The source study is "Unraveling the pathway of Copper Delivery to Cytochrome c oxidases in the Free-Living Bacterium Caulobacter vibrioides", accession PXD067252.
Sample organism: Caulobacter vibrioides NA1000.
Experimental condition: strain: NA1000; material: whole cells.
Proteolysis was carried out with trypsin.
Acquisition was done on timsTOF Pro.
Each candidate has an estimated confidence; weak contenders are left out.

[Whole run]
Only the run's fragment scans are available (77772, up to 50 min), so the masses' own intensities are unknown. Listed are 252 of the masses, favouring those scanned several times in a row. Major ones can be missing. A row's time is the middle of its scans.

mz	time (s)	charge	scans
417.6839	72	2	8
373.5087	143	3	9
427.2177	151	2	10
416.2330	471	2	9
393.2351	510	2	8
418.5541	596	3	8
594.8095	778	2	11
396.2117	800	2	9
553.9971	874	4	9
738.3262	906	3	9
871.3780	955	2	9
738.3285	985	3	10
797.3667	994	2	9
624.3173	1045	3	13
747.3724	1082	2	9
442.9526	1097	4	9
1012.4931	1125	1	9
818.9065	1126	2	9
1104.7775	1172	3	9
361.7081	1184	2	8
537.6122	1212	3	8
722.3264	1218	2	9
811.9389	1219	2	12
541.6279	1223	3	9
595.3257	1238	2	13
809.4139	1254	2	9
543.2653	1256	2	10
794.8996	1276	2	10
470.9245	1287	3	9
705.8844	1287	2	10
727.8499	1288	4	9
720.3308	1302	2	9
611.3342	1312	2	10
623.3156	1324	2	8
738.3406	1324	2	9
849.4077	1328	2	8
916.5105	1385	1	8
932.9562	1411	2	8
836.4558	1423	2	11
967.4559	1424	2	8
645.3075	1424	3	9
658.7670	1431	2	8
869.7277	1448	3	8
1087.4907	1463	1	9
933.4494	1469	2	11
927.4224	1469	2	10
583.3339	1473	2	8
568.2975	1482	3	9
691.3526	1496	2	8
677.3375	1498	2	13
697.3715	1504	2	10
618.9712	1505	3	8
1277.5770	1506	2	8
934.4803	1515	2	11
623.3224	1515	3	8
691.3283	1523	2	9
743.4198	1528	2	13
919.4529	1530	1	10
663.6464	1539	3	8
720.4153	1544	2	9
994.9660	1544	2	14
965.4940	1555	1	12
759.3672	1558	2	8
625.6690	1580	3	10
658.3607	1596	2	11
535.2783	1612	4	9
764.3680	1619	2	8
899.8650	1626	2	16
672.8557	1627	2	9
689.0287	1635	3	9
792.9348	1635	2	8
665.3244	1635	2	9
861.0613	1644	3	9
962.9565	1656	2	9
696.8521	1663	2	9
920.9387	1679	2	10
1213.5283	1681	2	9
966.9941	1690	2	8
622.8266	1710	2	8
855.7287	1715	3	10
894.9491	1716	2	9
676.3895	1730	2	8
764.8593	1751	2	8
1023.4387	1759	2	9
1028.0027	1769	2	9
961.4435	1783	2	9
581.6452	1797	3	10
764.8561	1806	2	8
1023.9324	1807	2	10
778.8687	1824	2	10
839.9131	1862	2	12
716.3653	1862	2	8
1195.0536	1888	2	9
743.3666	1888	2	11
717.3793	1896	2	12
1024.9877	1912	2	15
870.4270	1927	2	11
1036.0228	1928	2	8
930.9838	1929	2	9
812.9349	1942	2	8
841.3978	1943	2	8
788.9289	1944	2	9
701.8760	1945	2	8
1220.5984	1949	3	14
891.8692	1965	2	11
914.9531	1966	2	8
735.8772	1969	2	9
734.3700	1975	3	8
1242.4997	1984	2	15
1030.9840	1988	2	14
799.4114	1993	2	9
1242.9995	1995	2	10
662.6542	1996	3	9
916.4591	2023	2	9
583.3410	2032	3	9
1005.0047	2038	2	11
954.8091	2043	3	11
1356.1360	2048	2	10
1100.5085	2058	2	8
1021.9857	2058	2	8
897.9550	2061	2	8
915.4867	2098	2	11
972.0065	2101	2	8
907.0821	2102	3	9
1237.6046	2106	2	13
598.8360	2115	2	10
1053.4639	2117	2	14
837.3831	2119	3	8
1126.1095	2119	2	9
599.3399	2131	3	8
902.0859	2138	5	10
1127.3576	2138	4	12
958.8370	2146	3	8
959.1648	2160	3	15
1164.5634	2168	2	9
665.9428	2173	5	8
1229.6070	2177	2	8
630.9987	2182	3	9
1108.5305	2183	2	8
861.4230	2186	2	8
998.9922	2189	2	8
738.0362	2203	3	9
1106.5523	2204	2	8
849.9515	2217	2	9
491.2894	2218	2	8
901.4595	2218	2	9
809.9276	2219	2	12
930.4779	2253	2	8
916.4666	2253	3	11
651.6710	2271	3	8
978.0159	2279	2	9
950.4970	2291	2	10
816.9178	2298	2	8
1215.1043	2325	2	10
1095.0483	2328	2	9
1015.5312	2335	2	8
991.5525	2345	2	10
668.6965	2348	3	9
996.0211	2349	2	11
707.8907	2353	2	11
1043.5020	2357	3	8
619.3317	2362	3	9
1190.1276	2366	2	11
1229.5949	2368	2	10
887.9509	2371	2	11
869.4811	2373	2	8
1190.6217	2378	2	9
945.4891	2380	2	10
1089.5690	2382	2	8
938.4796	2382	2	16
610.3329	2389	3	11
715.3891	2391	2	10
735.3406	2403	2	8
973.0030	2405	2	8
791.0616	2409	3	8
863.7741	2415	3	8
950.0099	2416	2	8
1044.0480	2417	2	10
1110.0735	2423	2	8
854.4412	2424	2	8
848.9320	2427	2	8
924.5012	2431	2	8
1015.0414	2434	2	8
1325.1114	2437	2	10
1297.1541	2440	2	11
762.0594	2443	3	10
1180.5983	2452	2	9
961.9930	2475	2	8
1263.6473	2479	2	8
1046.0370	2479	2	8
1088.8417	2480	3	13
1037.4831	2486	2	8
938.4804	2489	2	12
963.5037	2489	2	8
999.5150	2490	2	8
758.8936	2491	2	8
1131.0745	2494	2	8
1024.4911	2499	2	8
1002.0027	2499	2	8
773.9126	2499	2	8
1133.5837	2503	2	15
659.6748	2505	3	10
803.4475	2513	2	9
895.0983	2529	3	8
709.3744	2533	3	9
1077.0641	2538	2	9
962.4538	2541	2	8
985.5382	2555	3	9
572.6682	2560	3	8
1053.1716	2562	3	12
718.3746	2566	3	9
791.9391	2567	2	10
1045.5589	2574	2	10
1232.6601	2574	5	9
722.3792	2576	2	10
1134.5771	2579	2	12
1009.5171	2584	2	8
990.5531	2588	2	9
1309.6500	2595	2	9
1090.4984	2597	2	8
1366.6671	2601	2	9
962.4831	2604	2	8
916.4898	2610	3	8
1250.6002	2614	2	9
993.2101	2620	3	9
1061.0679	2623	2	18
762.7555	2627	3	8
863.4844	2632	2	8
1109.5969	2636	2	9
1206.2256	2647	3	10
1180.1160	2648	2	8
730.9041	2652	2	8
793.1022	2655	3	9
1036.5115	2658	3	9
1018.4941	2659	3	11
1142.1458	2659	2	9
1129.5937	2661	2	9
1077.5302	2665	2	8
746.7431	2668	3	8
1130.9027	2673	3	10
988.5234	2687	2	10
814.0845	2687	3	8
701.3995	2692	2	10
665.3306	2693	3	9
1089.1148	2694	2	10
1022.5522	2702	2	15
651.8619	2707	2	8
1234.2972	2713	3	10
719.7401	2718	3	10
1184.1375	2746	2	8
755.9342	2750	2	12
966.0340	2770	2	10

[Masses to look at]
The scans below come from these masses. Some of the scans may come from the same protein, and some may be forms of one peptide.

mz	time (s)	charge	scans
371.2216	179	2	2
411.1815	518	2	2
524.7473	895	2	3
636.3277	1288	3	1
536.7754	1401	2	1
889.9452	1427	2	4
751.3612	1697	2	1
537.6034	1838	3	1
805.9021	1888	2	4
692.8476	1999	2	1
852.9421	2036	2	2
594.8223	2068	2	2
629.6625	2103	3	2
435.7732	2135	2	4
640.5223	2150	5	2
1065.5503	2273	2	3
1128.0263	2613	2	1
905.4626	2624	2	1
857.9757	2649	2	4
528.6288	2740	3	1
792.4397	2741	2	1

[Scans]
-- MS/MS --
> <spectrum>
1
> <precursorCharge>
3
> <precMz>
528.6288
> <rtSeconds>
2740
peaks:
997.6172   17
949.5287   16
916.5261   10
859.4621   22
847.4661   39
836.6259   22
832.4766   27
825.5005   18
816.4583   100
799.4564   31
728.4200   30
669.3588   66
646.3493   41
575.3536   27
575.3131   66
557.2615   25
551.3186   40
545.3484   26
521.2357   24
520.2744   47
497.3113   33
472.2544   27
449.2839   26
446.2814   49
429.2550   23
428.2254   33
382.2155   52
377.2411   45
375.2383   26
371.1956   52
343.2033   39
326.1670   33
Peak labels: 375.24 y3, 575.31 y5, 646.35 y6, 816.46 y8, 728.42 y14^2+, 371.20 b4, 669.36 b7
Proposed peptide: AGIEAQVVGLAEAISR, probable
Protein: Nucleoside-diphosphate-sugar epimerase (CCNA_02942, A0A0H3CAD1)

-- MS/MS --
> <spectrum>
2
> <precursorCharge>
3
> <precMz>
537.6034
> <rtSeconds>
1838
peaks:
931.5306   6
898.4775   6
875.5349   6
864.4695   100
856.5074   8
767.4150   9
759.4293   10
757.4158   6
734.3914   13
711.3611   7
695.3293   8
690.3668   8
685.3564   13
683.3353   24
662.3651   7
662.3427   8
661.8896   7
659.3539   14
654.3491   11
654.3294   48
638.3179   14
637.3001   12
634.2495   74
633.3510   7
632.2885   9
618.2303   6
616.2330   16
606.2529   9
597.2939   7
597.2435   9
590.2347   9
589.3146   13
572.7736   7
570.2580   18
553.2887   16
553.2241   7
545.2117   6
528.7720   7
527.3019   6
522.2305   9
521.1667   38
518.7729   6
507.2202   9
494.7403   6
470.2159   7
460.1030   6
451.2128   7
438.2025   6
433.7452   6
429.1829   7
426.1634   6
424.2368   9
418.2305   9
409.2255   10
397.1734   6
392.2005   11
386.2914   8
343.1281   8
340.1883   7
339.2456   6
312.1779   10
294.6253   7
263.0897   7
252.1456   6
Peak labels: 312.18 y2, 409.23 y3, 553.29 y5, 654.33 y6, 767.42 y7, 864.47 y8, 521.17 b5, 634.25 b6, 392.20 y3-NH3, 637.30 y6-NH3, 616.23 b6-H2O, 683.34 b7-CH4SO, 606.25 a6
Proposed peptide: M(ox)SGDNILPITGSPHR, confident
Protein: Nucleoside-diphosphate-sugar epimerase (CCNA_02942, A0A0H3CAD1)

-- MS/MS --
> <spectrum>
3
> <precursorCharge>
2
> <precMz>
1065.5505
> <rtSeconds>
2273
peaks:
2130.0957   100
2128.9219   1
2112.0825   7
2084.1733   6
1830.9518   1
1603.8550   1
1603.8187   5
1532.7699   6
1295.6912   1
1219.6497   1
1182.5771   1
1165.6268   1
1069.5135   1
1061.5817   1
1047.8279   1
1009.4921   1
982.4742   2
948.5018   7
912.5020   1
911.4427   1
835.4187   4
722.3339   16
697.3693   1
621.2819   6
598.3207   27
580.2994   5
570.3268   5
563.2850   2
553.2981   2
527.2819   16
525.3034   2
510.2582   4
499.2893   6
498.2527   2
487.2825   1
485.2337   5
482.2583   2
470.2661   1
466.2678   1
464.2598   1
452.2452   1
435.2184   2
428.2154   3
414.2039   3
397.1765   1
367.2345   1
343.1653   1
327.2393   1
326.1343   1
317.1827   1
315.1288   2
Peak labels: 435.22 y5, 621.28 y7, 722.33 y8, 835.42 y9, 948.50 y10, 1061.58 y11, 1219.65 y13, 1532.77 y16, 1603.82 y17, 1830.95 y19, 428.22 b4, 527.28 b5, 598.32 b6, 911.44 b9, 982.47 b10, 1069.51 b11, 1182.58 b12, 1295.69 b13, 510.26 b5-NH3, 580.30 b6-H2O, 499.29 a5, 570.33 a6, 2130.10 precursor, 315.13 internal-ADQ
Proposed peptide: LADQVAPSEASILITGESGSGK, confident
Protein: Transcriptional regulatory protein FlbD (flbD, P17899)

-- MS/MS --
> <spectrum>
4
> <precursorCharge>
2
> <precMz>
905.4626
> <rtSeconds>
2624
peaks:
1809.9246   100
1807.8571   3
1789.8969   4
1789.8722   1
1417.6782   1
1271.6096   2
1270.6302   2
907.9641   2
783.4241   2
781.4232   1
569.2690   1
Peak labels: 569.27 b5, 781.42 b7, 1270.63 b11, 1417.68 b12, 1809.92 precursor
Proposed peptide: ERPADVISLC(cam)EFFVK, probable
Protein: Transcriptional regulatory protein FlbD (flbD, P17899)

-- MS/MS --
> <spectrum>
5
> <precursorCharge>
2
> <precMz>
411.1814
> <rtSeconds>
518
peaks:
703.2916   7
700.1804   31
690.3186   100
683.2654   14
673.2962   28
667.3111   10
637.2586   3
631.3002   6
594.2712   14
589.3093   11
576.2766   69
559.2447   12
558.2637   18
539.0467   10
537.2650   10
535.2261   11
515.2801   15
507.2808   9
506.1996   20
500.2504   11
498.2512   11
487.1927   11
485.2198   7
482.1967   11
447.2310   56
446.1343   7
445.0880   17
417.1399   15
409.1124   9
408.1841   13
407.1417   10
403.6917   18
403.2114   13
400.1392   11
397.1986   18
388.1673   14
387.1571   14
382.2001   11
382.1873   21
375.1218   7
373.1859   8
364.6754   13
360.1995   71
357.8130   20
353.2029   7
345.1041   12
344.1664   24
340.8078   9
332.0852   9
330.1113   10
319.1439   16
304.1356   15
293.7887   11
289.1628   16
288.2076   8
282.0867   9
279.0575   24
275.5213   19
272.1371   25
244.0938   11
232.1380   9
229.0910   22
Peak labels: 232.14 y2, 289.16 y3, 360.20 y4, 447.23 y5, 576.28 y6, 690.32 y7, 272.14 y3-NH3, 558.26 y6-H2O, 559.24 y6-NH3, 673.30 y7-NH3
Proposed peptide: MNESAGGR, confident
Protein: DUF3429 domain-containing protein (CCNA_02124, A0A0H3C909)

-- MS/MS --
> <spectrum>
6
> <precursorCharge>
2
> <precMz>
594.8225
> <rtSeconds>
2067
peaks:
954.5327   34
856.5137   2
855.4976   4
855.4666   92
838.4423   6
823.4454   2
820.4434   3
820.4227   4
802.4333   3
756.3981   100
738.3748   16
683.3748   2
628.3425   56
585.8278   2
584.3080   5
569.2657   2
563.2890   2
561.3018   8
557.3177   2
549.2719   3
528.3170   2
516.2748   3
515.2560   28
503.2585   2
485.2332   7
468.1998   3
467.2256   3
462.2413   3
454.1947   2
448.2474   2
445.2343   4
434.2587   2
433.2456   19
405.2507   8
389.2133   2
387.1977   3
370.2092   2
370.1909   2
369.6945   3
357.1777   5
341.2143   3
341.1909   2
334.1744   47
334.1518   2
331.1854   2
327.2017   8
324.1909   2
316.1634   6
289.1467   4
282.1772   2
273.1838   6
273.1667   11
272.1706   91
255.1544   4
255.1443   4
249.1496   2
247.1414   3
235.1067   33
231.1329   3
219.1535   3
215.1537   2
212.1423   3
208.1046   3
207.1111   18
Peak labels: 272.17 y2, 387.20 y3, 515.26 y4, 628.34 y5, 756.40 y6, 855.47 y7, 954.53 y8, 235.11 b2, 334.17 b3, 433.25 b4, 561.30 b5, 255.14 y2-NH3, 369.69 y6-H2O^2+, 370.19 y6-NH3^2+, 838.44 y7-NH3, 316.16 b3-H2O, 207.11 a2, 405.25 a4, 247.14 internal-FV, 327.20 internal-VVQ, 357.18 internal-IQD, 370.21 internal-QIQ, 485.23 internal-QIQD
Proposed peptide: SFVVQIQDPR, confident
Protein: Nucleoside-diphosphate-sugar epimerase (CCNA_02942, A0A0H3CAD1)

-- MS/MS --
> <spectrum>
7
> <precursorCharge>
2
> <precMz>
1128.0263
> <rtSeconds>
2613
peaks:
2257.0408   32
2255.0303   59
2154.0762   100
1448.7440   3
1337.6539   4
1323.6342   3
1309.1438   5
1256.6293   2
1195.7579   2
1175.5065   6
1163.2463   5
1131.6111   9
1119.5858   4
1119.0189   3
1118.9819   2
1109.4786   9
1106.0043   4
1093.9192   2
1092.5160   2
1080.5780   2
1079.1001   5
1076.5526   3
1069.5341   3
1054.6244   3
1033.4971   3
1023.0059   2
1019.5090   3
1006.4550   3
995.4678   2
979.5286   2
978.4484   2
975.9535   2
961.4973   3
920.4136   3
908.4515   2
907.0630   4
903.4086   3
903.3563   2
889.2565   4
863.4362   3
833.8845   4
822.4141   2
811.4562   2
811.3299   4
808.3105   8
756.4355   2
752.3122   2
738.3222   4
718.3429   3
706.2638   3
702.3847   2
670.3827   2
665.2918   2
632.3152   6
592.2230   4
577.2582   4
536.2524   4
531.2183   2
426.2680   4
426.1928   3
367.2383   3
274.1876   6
Peak labels: 274.19 y2, 536.25 y4, 665.29 y5, 752.31 y6, 1109.48 y9, 1448.74 y12, 592.22 b5, 706.26 b7, 920.41 b9, 1033.50 b10, 1119.02 precursor-H2O^2+, 2255.03 precursor
Proposed peptide: FEEADGGTLLLDEISEM(ox)DVR, probable
Protein: Transcriptional regulatory protein FlbD (flbD, P17899)

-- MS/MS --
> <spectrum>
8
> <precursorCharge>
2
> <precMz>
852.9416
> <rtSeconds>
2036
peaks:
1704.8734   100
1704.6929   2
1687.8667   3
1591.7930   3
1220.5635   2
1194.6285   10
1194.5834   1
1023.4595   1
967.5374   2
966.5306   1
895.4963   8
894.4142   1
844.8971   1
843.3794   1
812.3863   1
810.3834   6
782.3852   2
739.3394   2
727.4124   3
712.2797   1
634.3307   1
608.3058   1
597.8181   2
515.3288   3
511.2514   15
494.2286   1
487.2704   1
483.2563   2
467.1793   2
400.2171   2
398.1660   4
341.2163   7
Peak labels: 515.33 y5, 727.41 y7, 895.50 y9, 966.53 y10, 1194.63 y12, 597.82 y12^2+, 1591.79 y16, 511.25 b5, 608.31 b6, 739.34 b7, 810.38 b8, 494.23 b5-NH3, 483.26 a5, 782.39 a8, 1704.87 precursor, 341.22 internal-VAVA, 398.17 internal-PDGQ
Proposed peptide: LPDGQPMAPAPDVAVAR, probable
Protein: Transcriptional regulatory protein FlbD (flbD, P17899)

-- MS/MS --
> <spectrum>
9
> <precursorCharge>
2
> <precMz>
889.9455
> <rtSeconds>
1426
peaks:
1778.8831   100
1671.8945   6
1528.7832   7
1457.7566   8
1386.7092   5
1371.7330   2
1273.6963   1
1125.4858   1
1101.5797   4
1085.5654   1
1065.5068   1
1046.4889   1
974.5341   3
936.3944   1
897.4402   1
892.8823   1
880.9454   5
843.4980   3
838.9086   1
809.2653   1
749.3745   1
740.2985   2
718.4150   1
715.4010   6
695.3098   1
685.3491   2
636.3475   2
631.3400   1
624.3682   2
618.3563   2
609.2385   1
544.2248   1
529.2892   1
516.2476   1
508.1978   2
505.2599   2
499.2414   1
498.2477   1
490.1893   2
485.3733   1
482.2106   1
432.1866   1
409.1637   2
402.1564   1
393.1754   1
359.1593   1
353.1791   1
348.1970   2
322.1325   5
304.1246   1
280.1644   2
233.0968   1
Peak labels: 505.26 y5, 618.36 y6, 715.40 y7, 843.50 y8, 1101.58 y10, 636.35 y12^2+, 1386.71 y13, 1457.76 y14, 1528.78 y15, 393.18 b4, 508.20 b5, 936.39 b9, 685.35 y13-NH3^2+, 304.12 b3-H2O, 490.19 b5-H2O, 1046.49 b10-H2O, 880.95 precursor-H2O^2+, 1778.88 precursor, 359.16 internal-SAEA
Proposed peptide: YSAAN(deam)GIEEKPISAEAK, confident
Protein: Transcriptional regulatory protein FlbD (flbD, P17899)

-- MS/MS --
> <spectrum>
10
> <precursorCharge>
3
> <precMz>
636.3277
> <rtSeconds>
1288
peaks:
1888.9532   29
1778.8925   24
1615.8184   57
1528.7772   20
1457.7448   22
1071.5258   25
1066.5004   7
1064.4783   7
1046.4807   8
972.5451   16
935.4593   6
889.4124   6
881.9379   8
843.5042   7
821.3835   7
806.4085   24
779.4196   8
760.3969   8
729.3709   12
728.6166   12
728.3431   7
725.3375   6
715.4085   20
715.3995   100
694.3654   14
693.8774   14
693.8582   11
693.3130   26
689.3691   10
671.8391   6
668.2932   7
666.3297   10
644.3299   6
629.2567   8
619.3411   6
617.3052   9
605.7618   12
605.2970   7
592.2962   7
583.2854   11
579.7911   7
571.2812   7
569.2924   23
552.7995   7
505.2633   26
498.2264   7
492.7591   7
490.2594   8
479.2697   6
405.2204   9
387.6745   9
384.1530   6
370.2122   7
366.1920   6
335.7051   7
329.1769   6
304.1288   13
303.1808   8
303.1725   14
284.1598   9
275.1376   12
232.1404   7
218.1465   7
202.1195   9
Relative to scan 9, the neutral mass is about 128.08 Da heavier. Recurring here: that scan's y5, y7, y8, y14 and y15. Shifted by that mass: that scan's b9 to 1064.48 (b10 here).
Peak labels: 218.15 y2, 505.26 y5, 715.40 y7, 843.50 y8, 972.55 y9, 693.86 y13^2+, 1457.74 y14, 729.37 y14^2+, 1528.78 y15, 1615.82 y16, 1778.89 y17, 693.31 b7, 806.41 b8, 935.46 b9, 1064.48 b10, 329.18 y3-H2O, 275.14 b2-NH3, 1046.48 b10-H2O, 569.29 internal-PISAEA, 694.37 y13^2+ M+1
Proposed peptide: KYSAAN(deam)GIEEKPISAEAK, probable
Protein: Transcriptional regulatory protein FlbD (flbD, P17899)

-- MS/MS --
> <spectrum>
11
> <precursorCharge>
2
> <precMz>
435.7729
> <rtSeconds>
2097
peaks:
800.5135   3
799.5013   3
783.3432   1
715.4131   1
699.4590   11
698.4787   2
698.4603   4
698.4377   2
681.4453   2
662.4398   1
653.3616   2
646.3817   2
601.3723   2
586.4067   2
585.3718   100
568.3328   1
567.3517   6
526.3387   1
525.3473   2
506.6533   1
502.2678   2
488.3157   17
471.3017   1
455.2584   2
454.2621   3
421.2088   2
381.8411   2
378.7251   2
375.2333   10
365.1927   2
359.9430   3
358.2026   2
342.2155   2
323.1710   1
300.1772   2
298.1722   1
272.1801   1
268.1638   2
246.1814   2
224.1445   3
Peak labels: 375.23 y3, 488.32 y4, 585.37 y5, 698.46 y6, 799.50 y7, 358.20 y3-NH3, 567.35 y5-H2O, 268.16 b3-H2O
Proposed peptide: ATLPLSIR, confident
Protein: Nucleoside-diphosphate-sugar epimerase (CCNA_02942, A0A0H3CAD1)

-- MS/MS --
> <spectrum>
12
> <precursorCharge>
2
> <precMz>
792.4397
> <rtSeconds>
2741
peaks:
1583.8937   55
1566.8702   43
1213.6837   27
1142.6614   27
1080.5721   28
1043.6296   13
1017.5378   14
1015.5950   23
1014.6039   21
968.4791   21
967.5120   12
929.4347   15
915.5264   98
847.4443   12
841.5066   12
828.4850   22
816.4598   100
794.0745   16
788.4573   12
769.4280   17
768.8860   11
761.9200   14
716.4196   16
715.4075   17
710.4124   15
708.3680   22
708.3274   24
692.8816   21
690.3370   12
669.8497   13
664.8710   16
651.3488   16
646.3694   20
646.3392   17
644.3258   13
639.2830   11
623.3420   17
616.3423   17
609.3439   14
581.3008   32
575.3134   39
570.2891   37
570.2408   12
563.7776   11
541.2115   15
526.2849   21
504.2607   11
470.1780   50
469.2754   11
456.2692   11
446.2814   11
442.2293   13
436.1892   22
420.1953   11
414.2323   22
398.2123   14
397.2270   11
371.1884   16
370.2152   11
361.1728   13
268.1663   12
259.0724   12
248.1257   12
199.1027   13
The same neutral mass as scan 1, in a different charge state and at about the same time. The peaks in common include scan 1's b4, y5, y6 and y8.
Peak labels: 575.31 y5, 646.34 y6, 816.46 y8, 915.53 y9, 1014.60 y10, 1142.66 y11, 1213.68 y12, 371.19 b4, 442.23 b5, 570.29 b6, 651.35 b7-H2O, 414.23 a5
Proposed peptide: AGIEAQVVGLAEAISR, probable
Protein: Nucleoside-diphosphate-sugar epimerase (CCNA_02942, A0A0H3CAD1)

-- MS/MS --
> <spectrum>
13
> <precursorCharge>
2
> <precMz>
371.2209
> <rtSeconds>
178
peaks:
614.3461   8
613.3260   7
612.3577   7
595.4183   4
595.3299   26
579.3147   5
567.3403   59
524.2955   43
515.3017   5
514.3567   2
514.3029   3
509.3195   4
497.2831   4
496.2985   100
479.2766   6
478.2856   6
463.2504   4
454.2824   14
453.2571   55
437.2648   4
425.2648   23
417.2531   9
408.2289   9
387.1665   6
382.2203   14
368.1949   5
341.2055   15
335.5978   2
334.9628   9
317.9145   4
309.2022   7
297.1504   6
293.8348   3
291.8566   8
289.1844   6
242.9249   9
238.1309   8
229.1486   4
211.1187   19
Peak labels: 289.18 y3, 417.25 y5, 514.30 y6, 382.22 b4, 453.26 b5, 524.30 b6, 595.33 b7, 211.12 b2-NH3, 425.26 a5, 496.30 a6, 567.34 a7, 368.19 internal-PGAAA
Proposed peptide: ARPGAAAK, confident
Protein: Nucleoside-diphosphate-sugar epimerase (CCNA_02942, A0A0H3CAD1)

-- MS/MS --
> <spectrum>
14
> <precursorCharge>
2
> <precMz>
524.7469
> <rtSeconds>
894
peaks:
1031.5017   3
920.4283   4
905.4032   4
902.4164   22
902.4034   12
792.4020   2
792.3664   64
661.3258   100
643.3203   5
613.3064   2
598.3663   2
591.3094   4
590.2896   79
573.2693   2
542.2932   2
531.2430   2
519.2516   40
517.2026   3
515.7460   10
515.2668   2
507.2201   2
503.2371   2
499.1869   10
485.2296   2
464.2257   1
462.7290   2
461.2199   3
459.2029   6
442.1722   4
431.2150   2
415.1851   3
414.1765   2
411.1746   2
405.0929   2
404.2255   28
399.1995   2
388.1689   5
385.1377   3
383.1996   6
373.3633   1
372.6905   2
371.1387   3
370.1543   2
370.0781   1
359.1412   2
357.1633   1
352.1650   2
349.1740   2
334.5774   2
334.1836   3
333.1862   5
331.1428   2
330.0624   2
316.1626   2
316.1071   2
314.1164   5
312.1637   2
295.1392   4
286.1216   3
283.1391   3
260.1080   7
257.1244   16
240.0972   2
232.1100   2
Peak labels: 333.19 y3, 404.23 y4, 519.25 y5, 590.29 y6, 661.33 y7, 792.37 y8, 920.43 y9, 257.12 b3, 388.17 b4, 459.20 b5, 316.16 y3-NH3, 643.32 y7-H2O, 902.42 y9-H2O, 240.10 b3-NH3, 370.15 b4-H2O, 371.14 b4-NH3, 442.17 b5-NH3, 515.75 precursor-H2O^2+, 232.11 internal-QM-CO, 260.11 internal-QM, 331.14 internal-AQM
Proposed peptide: GAQMAADAASR, confident
Protein: Transcriptional regulatory protein FlbD (flbD, P17899)

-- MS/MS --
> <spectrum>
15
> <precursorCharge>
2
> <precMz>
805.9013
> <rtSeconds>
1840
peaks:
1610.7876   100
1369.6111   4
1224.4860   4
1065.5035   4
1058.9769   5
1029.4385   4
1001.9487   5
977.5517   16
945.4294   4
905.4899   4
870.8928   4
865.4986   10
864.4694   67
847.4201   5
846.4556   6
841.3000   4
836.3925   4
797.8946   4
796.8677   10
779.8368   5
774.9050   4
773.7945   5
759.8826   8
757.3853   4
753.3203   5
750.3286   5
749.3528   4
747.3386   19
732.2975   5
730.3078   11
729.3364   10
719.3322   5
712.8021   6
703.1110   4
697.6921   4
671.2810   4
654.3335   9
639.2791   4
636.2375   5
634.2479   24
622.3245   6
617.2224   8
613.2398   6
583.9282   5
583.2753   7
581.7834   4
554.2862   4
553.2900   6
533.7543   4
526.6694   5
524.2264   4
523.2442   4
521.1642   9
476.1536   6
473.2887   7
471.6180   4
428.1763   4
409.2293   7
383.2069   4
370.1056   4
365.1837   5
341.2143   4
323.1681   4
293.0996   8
The same neutral mass as scan 2, at another charge and at about the same time. Recurring here: scan 2's b5, b6, y3, y5, y6 and y8.
Peak labels: 409.23 y3, 553.29 y5, 654.33 y6, 864.47 y8, 977.55 y9, 521.16 b5, 634.25 b6, 747.34 b7, 846.46 y8-H2O, 617.22 b6-NH3, 729.34 b7-H2O, 730.31 b7-NH3, 1610.79 precursor
Proposed peptide: M(ox)SGDNILPITGSPHR, probable
Protein: Nucleoside-diphosphate-sugar epimerase (CCNA_02942, A0A0H3CAD1)

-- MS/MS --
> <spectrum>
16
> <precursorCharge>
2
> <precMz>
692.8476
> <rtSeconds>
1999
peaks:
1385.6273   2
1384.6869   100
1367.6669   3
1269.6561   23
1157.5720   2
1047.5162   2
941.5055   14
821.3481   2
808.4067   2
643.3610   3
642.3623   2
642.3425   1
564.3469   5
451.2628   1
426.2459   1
Peak labels: 451.26 y3, 564.35 y4, 808.41 y6, 1269.66 y10, 821.35 b7, 1047.52 b9, 1384.69 precursor
Proposed peptide: DGTFREDLLYR, confident
Protein: Transcriptional regulatory protein FlbD (flbD, P17899)

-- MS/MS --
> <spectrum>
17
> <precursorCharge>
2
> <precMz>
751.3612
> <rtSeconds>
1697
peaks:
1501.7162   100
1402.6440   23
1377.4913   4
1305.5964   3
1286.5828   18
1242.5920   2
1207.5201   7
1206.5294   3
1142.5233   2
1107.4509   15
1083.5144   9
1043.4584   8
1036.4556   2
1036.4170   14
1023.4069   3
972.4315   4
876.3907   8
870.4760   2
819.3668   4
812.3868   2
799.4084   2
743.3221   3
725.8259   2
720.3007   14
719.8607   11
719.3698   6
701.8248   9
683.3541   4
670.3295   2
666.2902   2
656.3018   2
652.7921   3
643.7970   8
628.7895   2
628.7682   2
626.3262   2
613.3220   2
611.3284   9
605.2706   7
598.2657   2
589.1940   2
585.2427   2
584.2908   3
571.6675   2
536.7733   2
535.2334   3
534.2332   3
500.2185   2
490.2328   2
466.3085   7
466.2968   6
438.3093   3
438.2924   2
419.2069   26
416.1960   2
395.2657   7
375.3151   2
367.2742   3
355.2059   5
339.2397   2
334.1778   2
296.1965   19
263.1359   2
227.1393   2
Peak labels: 419.21 y3, 534.23 y4, 605.27 y5, 720.30 y6, 819.37 y7, 876.39 y8, 1036.42 y9, 1107.45 y10, 1206.53 y11, 1305.60 y12, 1402.64 y13, 701.82 y13^2+, 296.20 b3, 395.27 b4, 466.30 b5, 626.33 b6, 683.35 b7, 1083.51 b11, 355.21 y3-CH4SO, 656.30 y6-CH4SO, 812.39 y8-CH4SO, 1043.46 y10-CH4SO, 1142.52 y11-CH4SO, 438.31 a5, 1501.72 precursor
Proposed peptide: VPVVAC(cam)GVDADPM(ox)R, confident
Protein: Transcriptional regulatory protein FlbD (flbD, P17899)

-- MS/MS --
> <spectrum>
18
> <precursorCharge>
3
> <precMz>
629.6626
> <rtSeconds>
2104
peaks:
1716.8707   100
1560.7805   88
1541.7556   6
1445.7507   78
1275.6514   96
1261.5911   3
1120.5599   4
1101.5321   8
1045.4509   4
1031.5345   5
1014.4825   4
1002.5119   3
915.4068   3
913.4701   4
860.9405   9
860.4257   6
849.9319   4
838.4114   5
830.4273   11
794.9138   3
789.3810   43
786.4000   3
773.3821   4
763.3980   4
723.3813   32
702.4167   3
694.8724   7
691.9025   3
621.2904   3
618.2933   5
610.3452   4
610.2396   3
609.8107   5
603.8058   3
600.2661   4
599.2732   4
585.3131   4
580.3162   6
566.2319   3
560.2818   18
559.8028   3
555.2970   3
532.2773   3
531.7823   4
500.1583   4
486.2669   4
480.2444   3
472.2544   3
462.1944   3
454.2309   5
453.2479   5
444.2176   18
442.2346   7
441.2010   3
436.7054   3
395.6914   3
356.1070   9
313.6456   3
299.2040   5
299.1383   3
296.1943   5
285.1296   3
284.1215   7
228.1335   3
Peak labels: 444.22 y4, 763.40 y6, 560.28 y10^2+, 609.81 y11^2+, 1275.65 y12, 694.87 y13^2+, 1445.75 y14, 723.38 y14^2+, 1560.78 y15, 830.43 y16^2+, 1716.87 y17, 228.13 b3, 442.23 b5, 1101.53 y10-H2O, 849.93 y17-H2O^2+
Proposed peptide: AVGVDGIGVGGELYRPGDR, confident
Protein: 2-dehydro-3-deoxy-6-phosphogalactonate aldolase (CCNA_00825, A0A0H3C6E0)

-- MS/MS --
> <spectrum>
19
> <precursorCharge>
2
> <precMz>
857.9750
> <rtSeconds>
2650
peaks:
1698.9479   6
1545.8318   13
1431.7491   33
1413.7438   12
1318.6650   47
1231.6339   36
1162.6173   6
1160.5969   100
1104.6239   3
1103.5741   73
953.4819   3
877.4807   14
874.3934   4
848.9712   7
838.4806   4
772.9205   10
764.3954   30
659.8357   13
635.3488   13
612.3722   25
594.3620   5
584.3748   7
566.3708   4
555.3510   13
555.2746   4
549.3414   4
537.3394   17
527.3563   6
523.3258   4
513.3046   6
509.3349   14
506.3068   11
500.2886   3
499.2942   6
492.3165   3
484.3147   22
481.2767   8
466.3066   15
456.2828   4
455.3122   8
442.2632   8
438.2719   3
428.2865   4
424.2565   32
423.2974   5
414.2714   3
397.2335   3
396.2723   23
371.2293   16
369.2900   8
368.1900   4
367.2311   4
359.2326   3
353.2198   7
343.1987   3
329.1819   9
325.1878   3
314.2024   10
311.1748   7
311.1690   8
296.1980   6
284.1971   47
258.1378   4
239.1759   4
Peak labels: 506.31 y4, 635.35 y5, 764.40 y6, 877.48 y7, 1103.57 y9, 1160.60 y10, 1231.63 y11, 1318.67 y12, 659.84 y12^2+, 1431.75 y13, 772.92 y14^2+, 284.20 b3, 484.31 b5, 555.35 b6, 612.37 b7, 1413.74 y13-H2O, 466.31 b5-H2O, 537.34 b6-H2O, 594.36 b7-H2O, 527.36 a6, 584.37 a7, 848.97 precursor-H2O^2+, 329.18 internal-LSAG
Proposed peptide: AVLLSAGPEIEEFAIR, confident
Protein: Transcriptional regulatory protein FlbD (flbD, P17899)

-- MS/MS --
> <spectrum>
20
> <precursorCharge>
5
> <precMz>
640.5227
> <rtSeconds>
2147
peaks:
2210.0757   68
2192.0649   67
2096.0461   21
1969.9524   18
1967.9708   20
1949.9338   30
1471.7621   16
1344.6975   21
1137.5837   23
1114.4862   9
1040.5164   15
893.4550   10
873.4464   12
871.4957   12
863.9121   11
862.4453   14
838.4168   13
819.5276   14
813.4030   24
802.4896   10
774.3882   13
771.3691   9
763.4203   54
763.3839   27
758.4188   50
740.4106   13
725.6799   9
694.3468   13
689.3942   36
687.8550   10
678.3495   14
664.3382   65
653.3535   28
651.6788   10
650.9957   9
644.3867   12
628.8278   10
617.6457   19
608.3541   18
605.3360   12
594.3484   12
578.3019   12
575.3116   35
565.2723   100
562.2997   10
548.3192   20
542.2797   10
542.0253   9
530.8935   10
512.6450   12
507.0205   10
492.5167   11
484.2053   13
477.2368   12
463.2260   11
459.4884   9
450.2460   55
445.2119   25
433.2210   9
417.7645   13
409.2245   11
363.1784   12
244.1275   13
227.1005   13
Peak labels: no ion series assigned
Proposed peptide: no confident match

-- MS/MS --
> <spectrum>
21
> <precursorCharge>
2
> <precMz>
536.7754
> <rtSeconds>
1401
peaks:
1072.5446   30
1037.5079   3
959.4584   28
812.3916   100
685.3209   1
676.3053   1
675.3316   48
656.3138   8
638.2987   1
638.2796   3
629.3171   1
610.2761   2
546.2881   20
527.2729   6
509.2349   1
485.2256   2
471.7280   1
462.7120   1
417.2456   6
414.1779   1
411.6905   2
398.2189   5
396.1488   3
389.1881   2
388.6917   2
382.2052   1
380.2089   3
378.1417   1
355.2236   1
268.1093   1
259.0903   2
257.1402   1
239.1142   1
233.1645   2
Peak labels: 417.25 y3, 546.29 y4, 675.33 y5, 812.39 y6, 959.46 y7, 398.22 b3, 380.21 b3-H2O, 638.30 b5-H2O, 233.16 a2, 1072.54 precursor, 259.09 internal-EE, 378.14 internal-HEE-H2O, 396.15 internal-HEE, 414.18 internal-FHE, 509.23 internal-HEEL
Proposed peptide: LFHEELER, confident
Protein: Nucleoside-diphosphate-sugar epimerase (CCNA_02942, A0A0H3CAD1)

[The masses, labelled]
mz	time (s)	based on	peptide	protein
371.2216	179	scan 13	ARPGAAAK	Nucleoside-diphosphate-sugar epimerase (A0A0H3CAD1)
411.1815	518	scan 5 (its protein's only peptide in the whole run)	MNESAGGR	DUF3429 domain-containing protein (A0A0H3C909) (rests on one peptide)
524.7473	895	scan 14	GAQMAADAASR	flbD
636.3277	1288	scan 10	KYSAAN(deam)GIEEKPISAEAK	flbD
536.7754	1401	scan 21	LFHEELER	Nucleoside-diphosphate-sugar epimerase (A0A0H3CAD1)
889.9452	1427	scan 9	YSAAN(deam)GIEEKPISAEAK	flbD
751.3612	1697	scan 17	VPVVAC(cam)GVDADPM(ox)R	flbD
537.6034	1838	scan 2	M(ox)SGDNILPITGSPHR	Nucleoside-diphosphate-sugar epimerase (A0A0H3CAD1)
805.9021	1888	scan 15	M(ox)SGDNILPITGSPHR	Nucleoside-diphosphate-sugar epimerase (A0A0H3CAD1)
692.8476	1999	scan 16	DGTFREDLLYR	flbD
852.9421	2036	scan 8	LPDGQPMAPAPDVAVAR	flbD
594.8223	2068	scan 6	SFVVQIQDPR	Nucleoside-diphosphate-sugar epimerase (A0A0H3CAD1)
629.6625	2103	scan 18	AVGVDGIGVGGELYRPGDR	2-dehydro-3-deoxy-6-phosphogalactonate aldolase (A0A0H3C6E0)
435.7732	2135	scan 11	ATLPLSIR	Nucleoside-diphosphate-sugar epimerase (A0A0H3CAD1)
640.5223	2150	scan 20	unassigned	-
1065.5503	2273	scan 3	LADQVAPSEASILITGESGSGK	flbD
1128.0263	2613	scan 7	FEEADGGTLLLDEISEM(ox)DVR	flbD
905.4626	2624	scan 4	ERPADVISLC(cam)EFFVK	flbD
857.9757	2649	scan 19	AVLLSAGPEIEEFAIR	flbD
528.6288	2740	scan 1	AGIEAQVVGLAEAISR	Nucleoside-diphosphate-sugar epimerase (A0A0H3CAD1)
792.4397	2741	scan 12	AGIEAQVVGLAEAISR	Nucleoside-diphosphate-sugar epimerase (A0A0H3CAD1)

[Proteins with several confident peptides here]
- Scans 1, 2, 6, 11, 12, 13, 15 and 21: 6 peptides of Nucleoside-diphosphate-sugar epimerase (CCNA_02942, A0A0H3CAD1). These scans cover residues 24-39, 96-103, 112-121, 138-152, 293-300 and 362-369 of its 389 residues.
- Scans 3, 4, 7, 8, 9, 10, 14, 16, 17 and 19: 10 peptides of Transcriptional regulatory protein FlbD (flbD, P17899). These scans cover residues 71-84, 133-154, 208-227, 270-280, 293-325 and 347-390 of its 455 residues.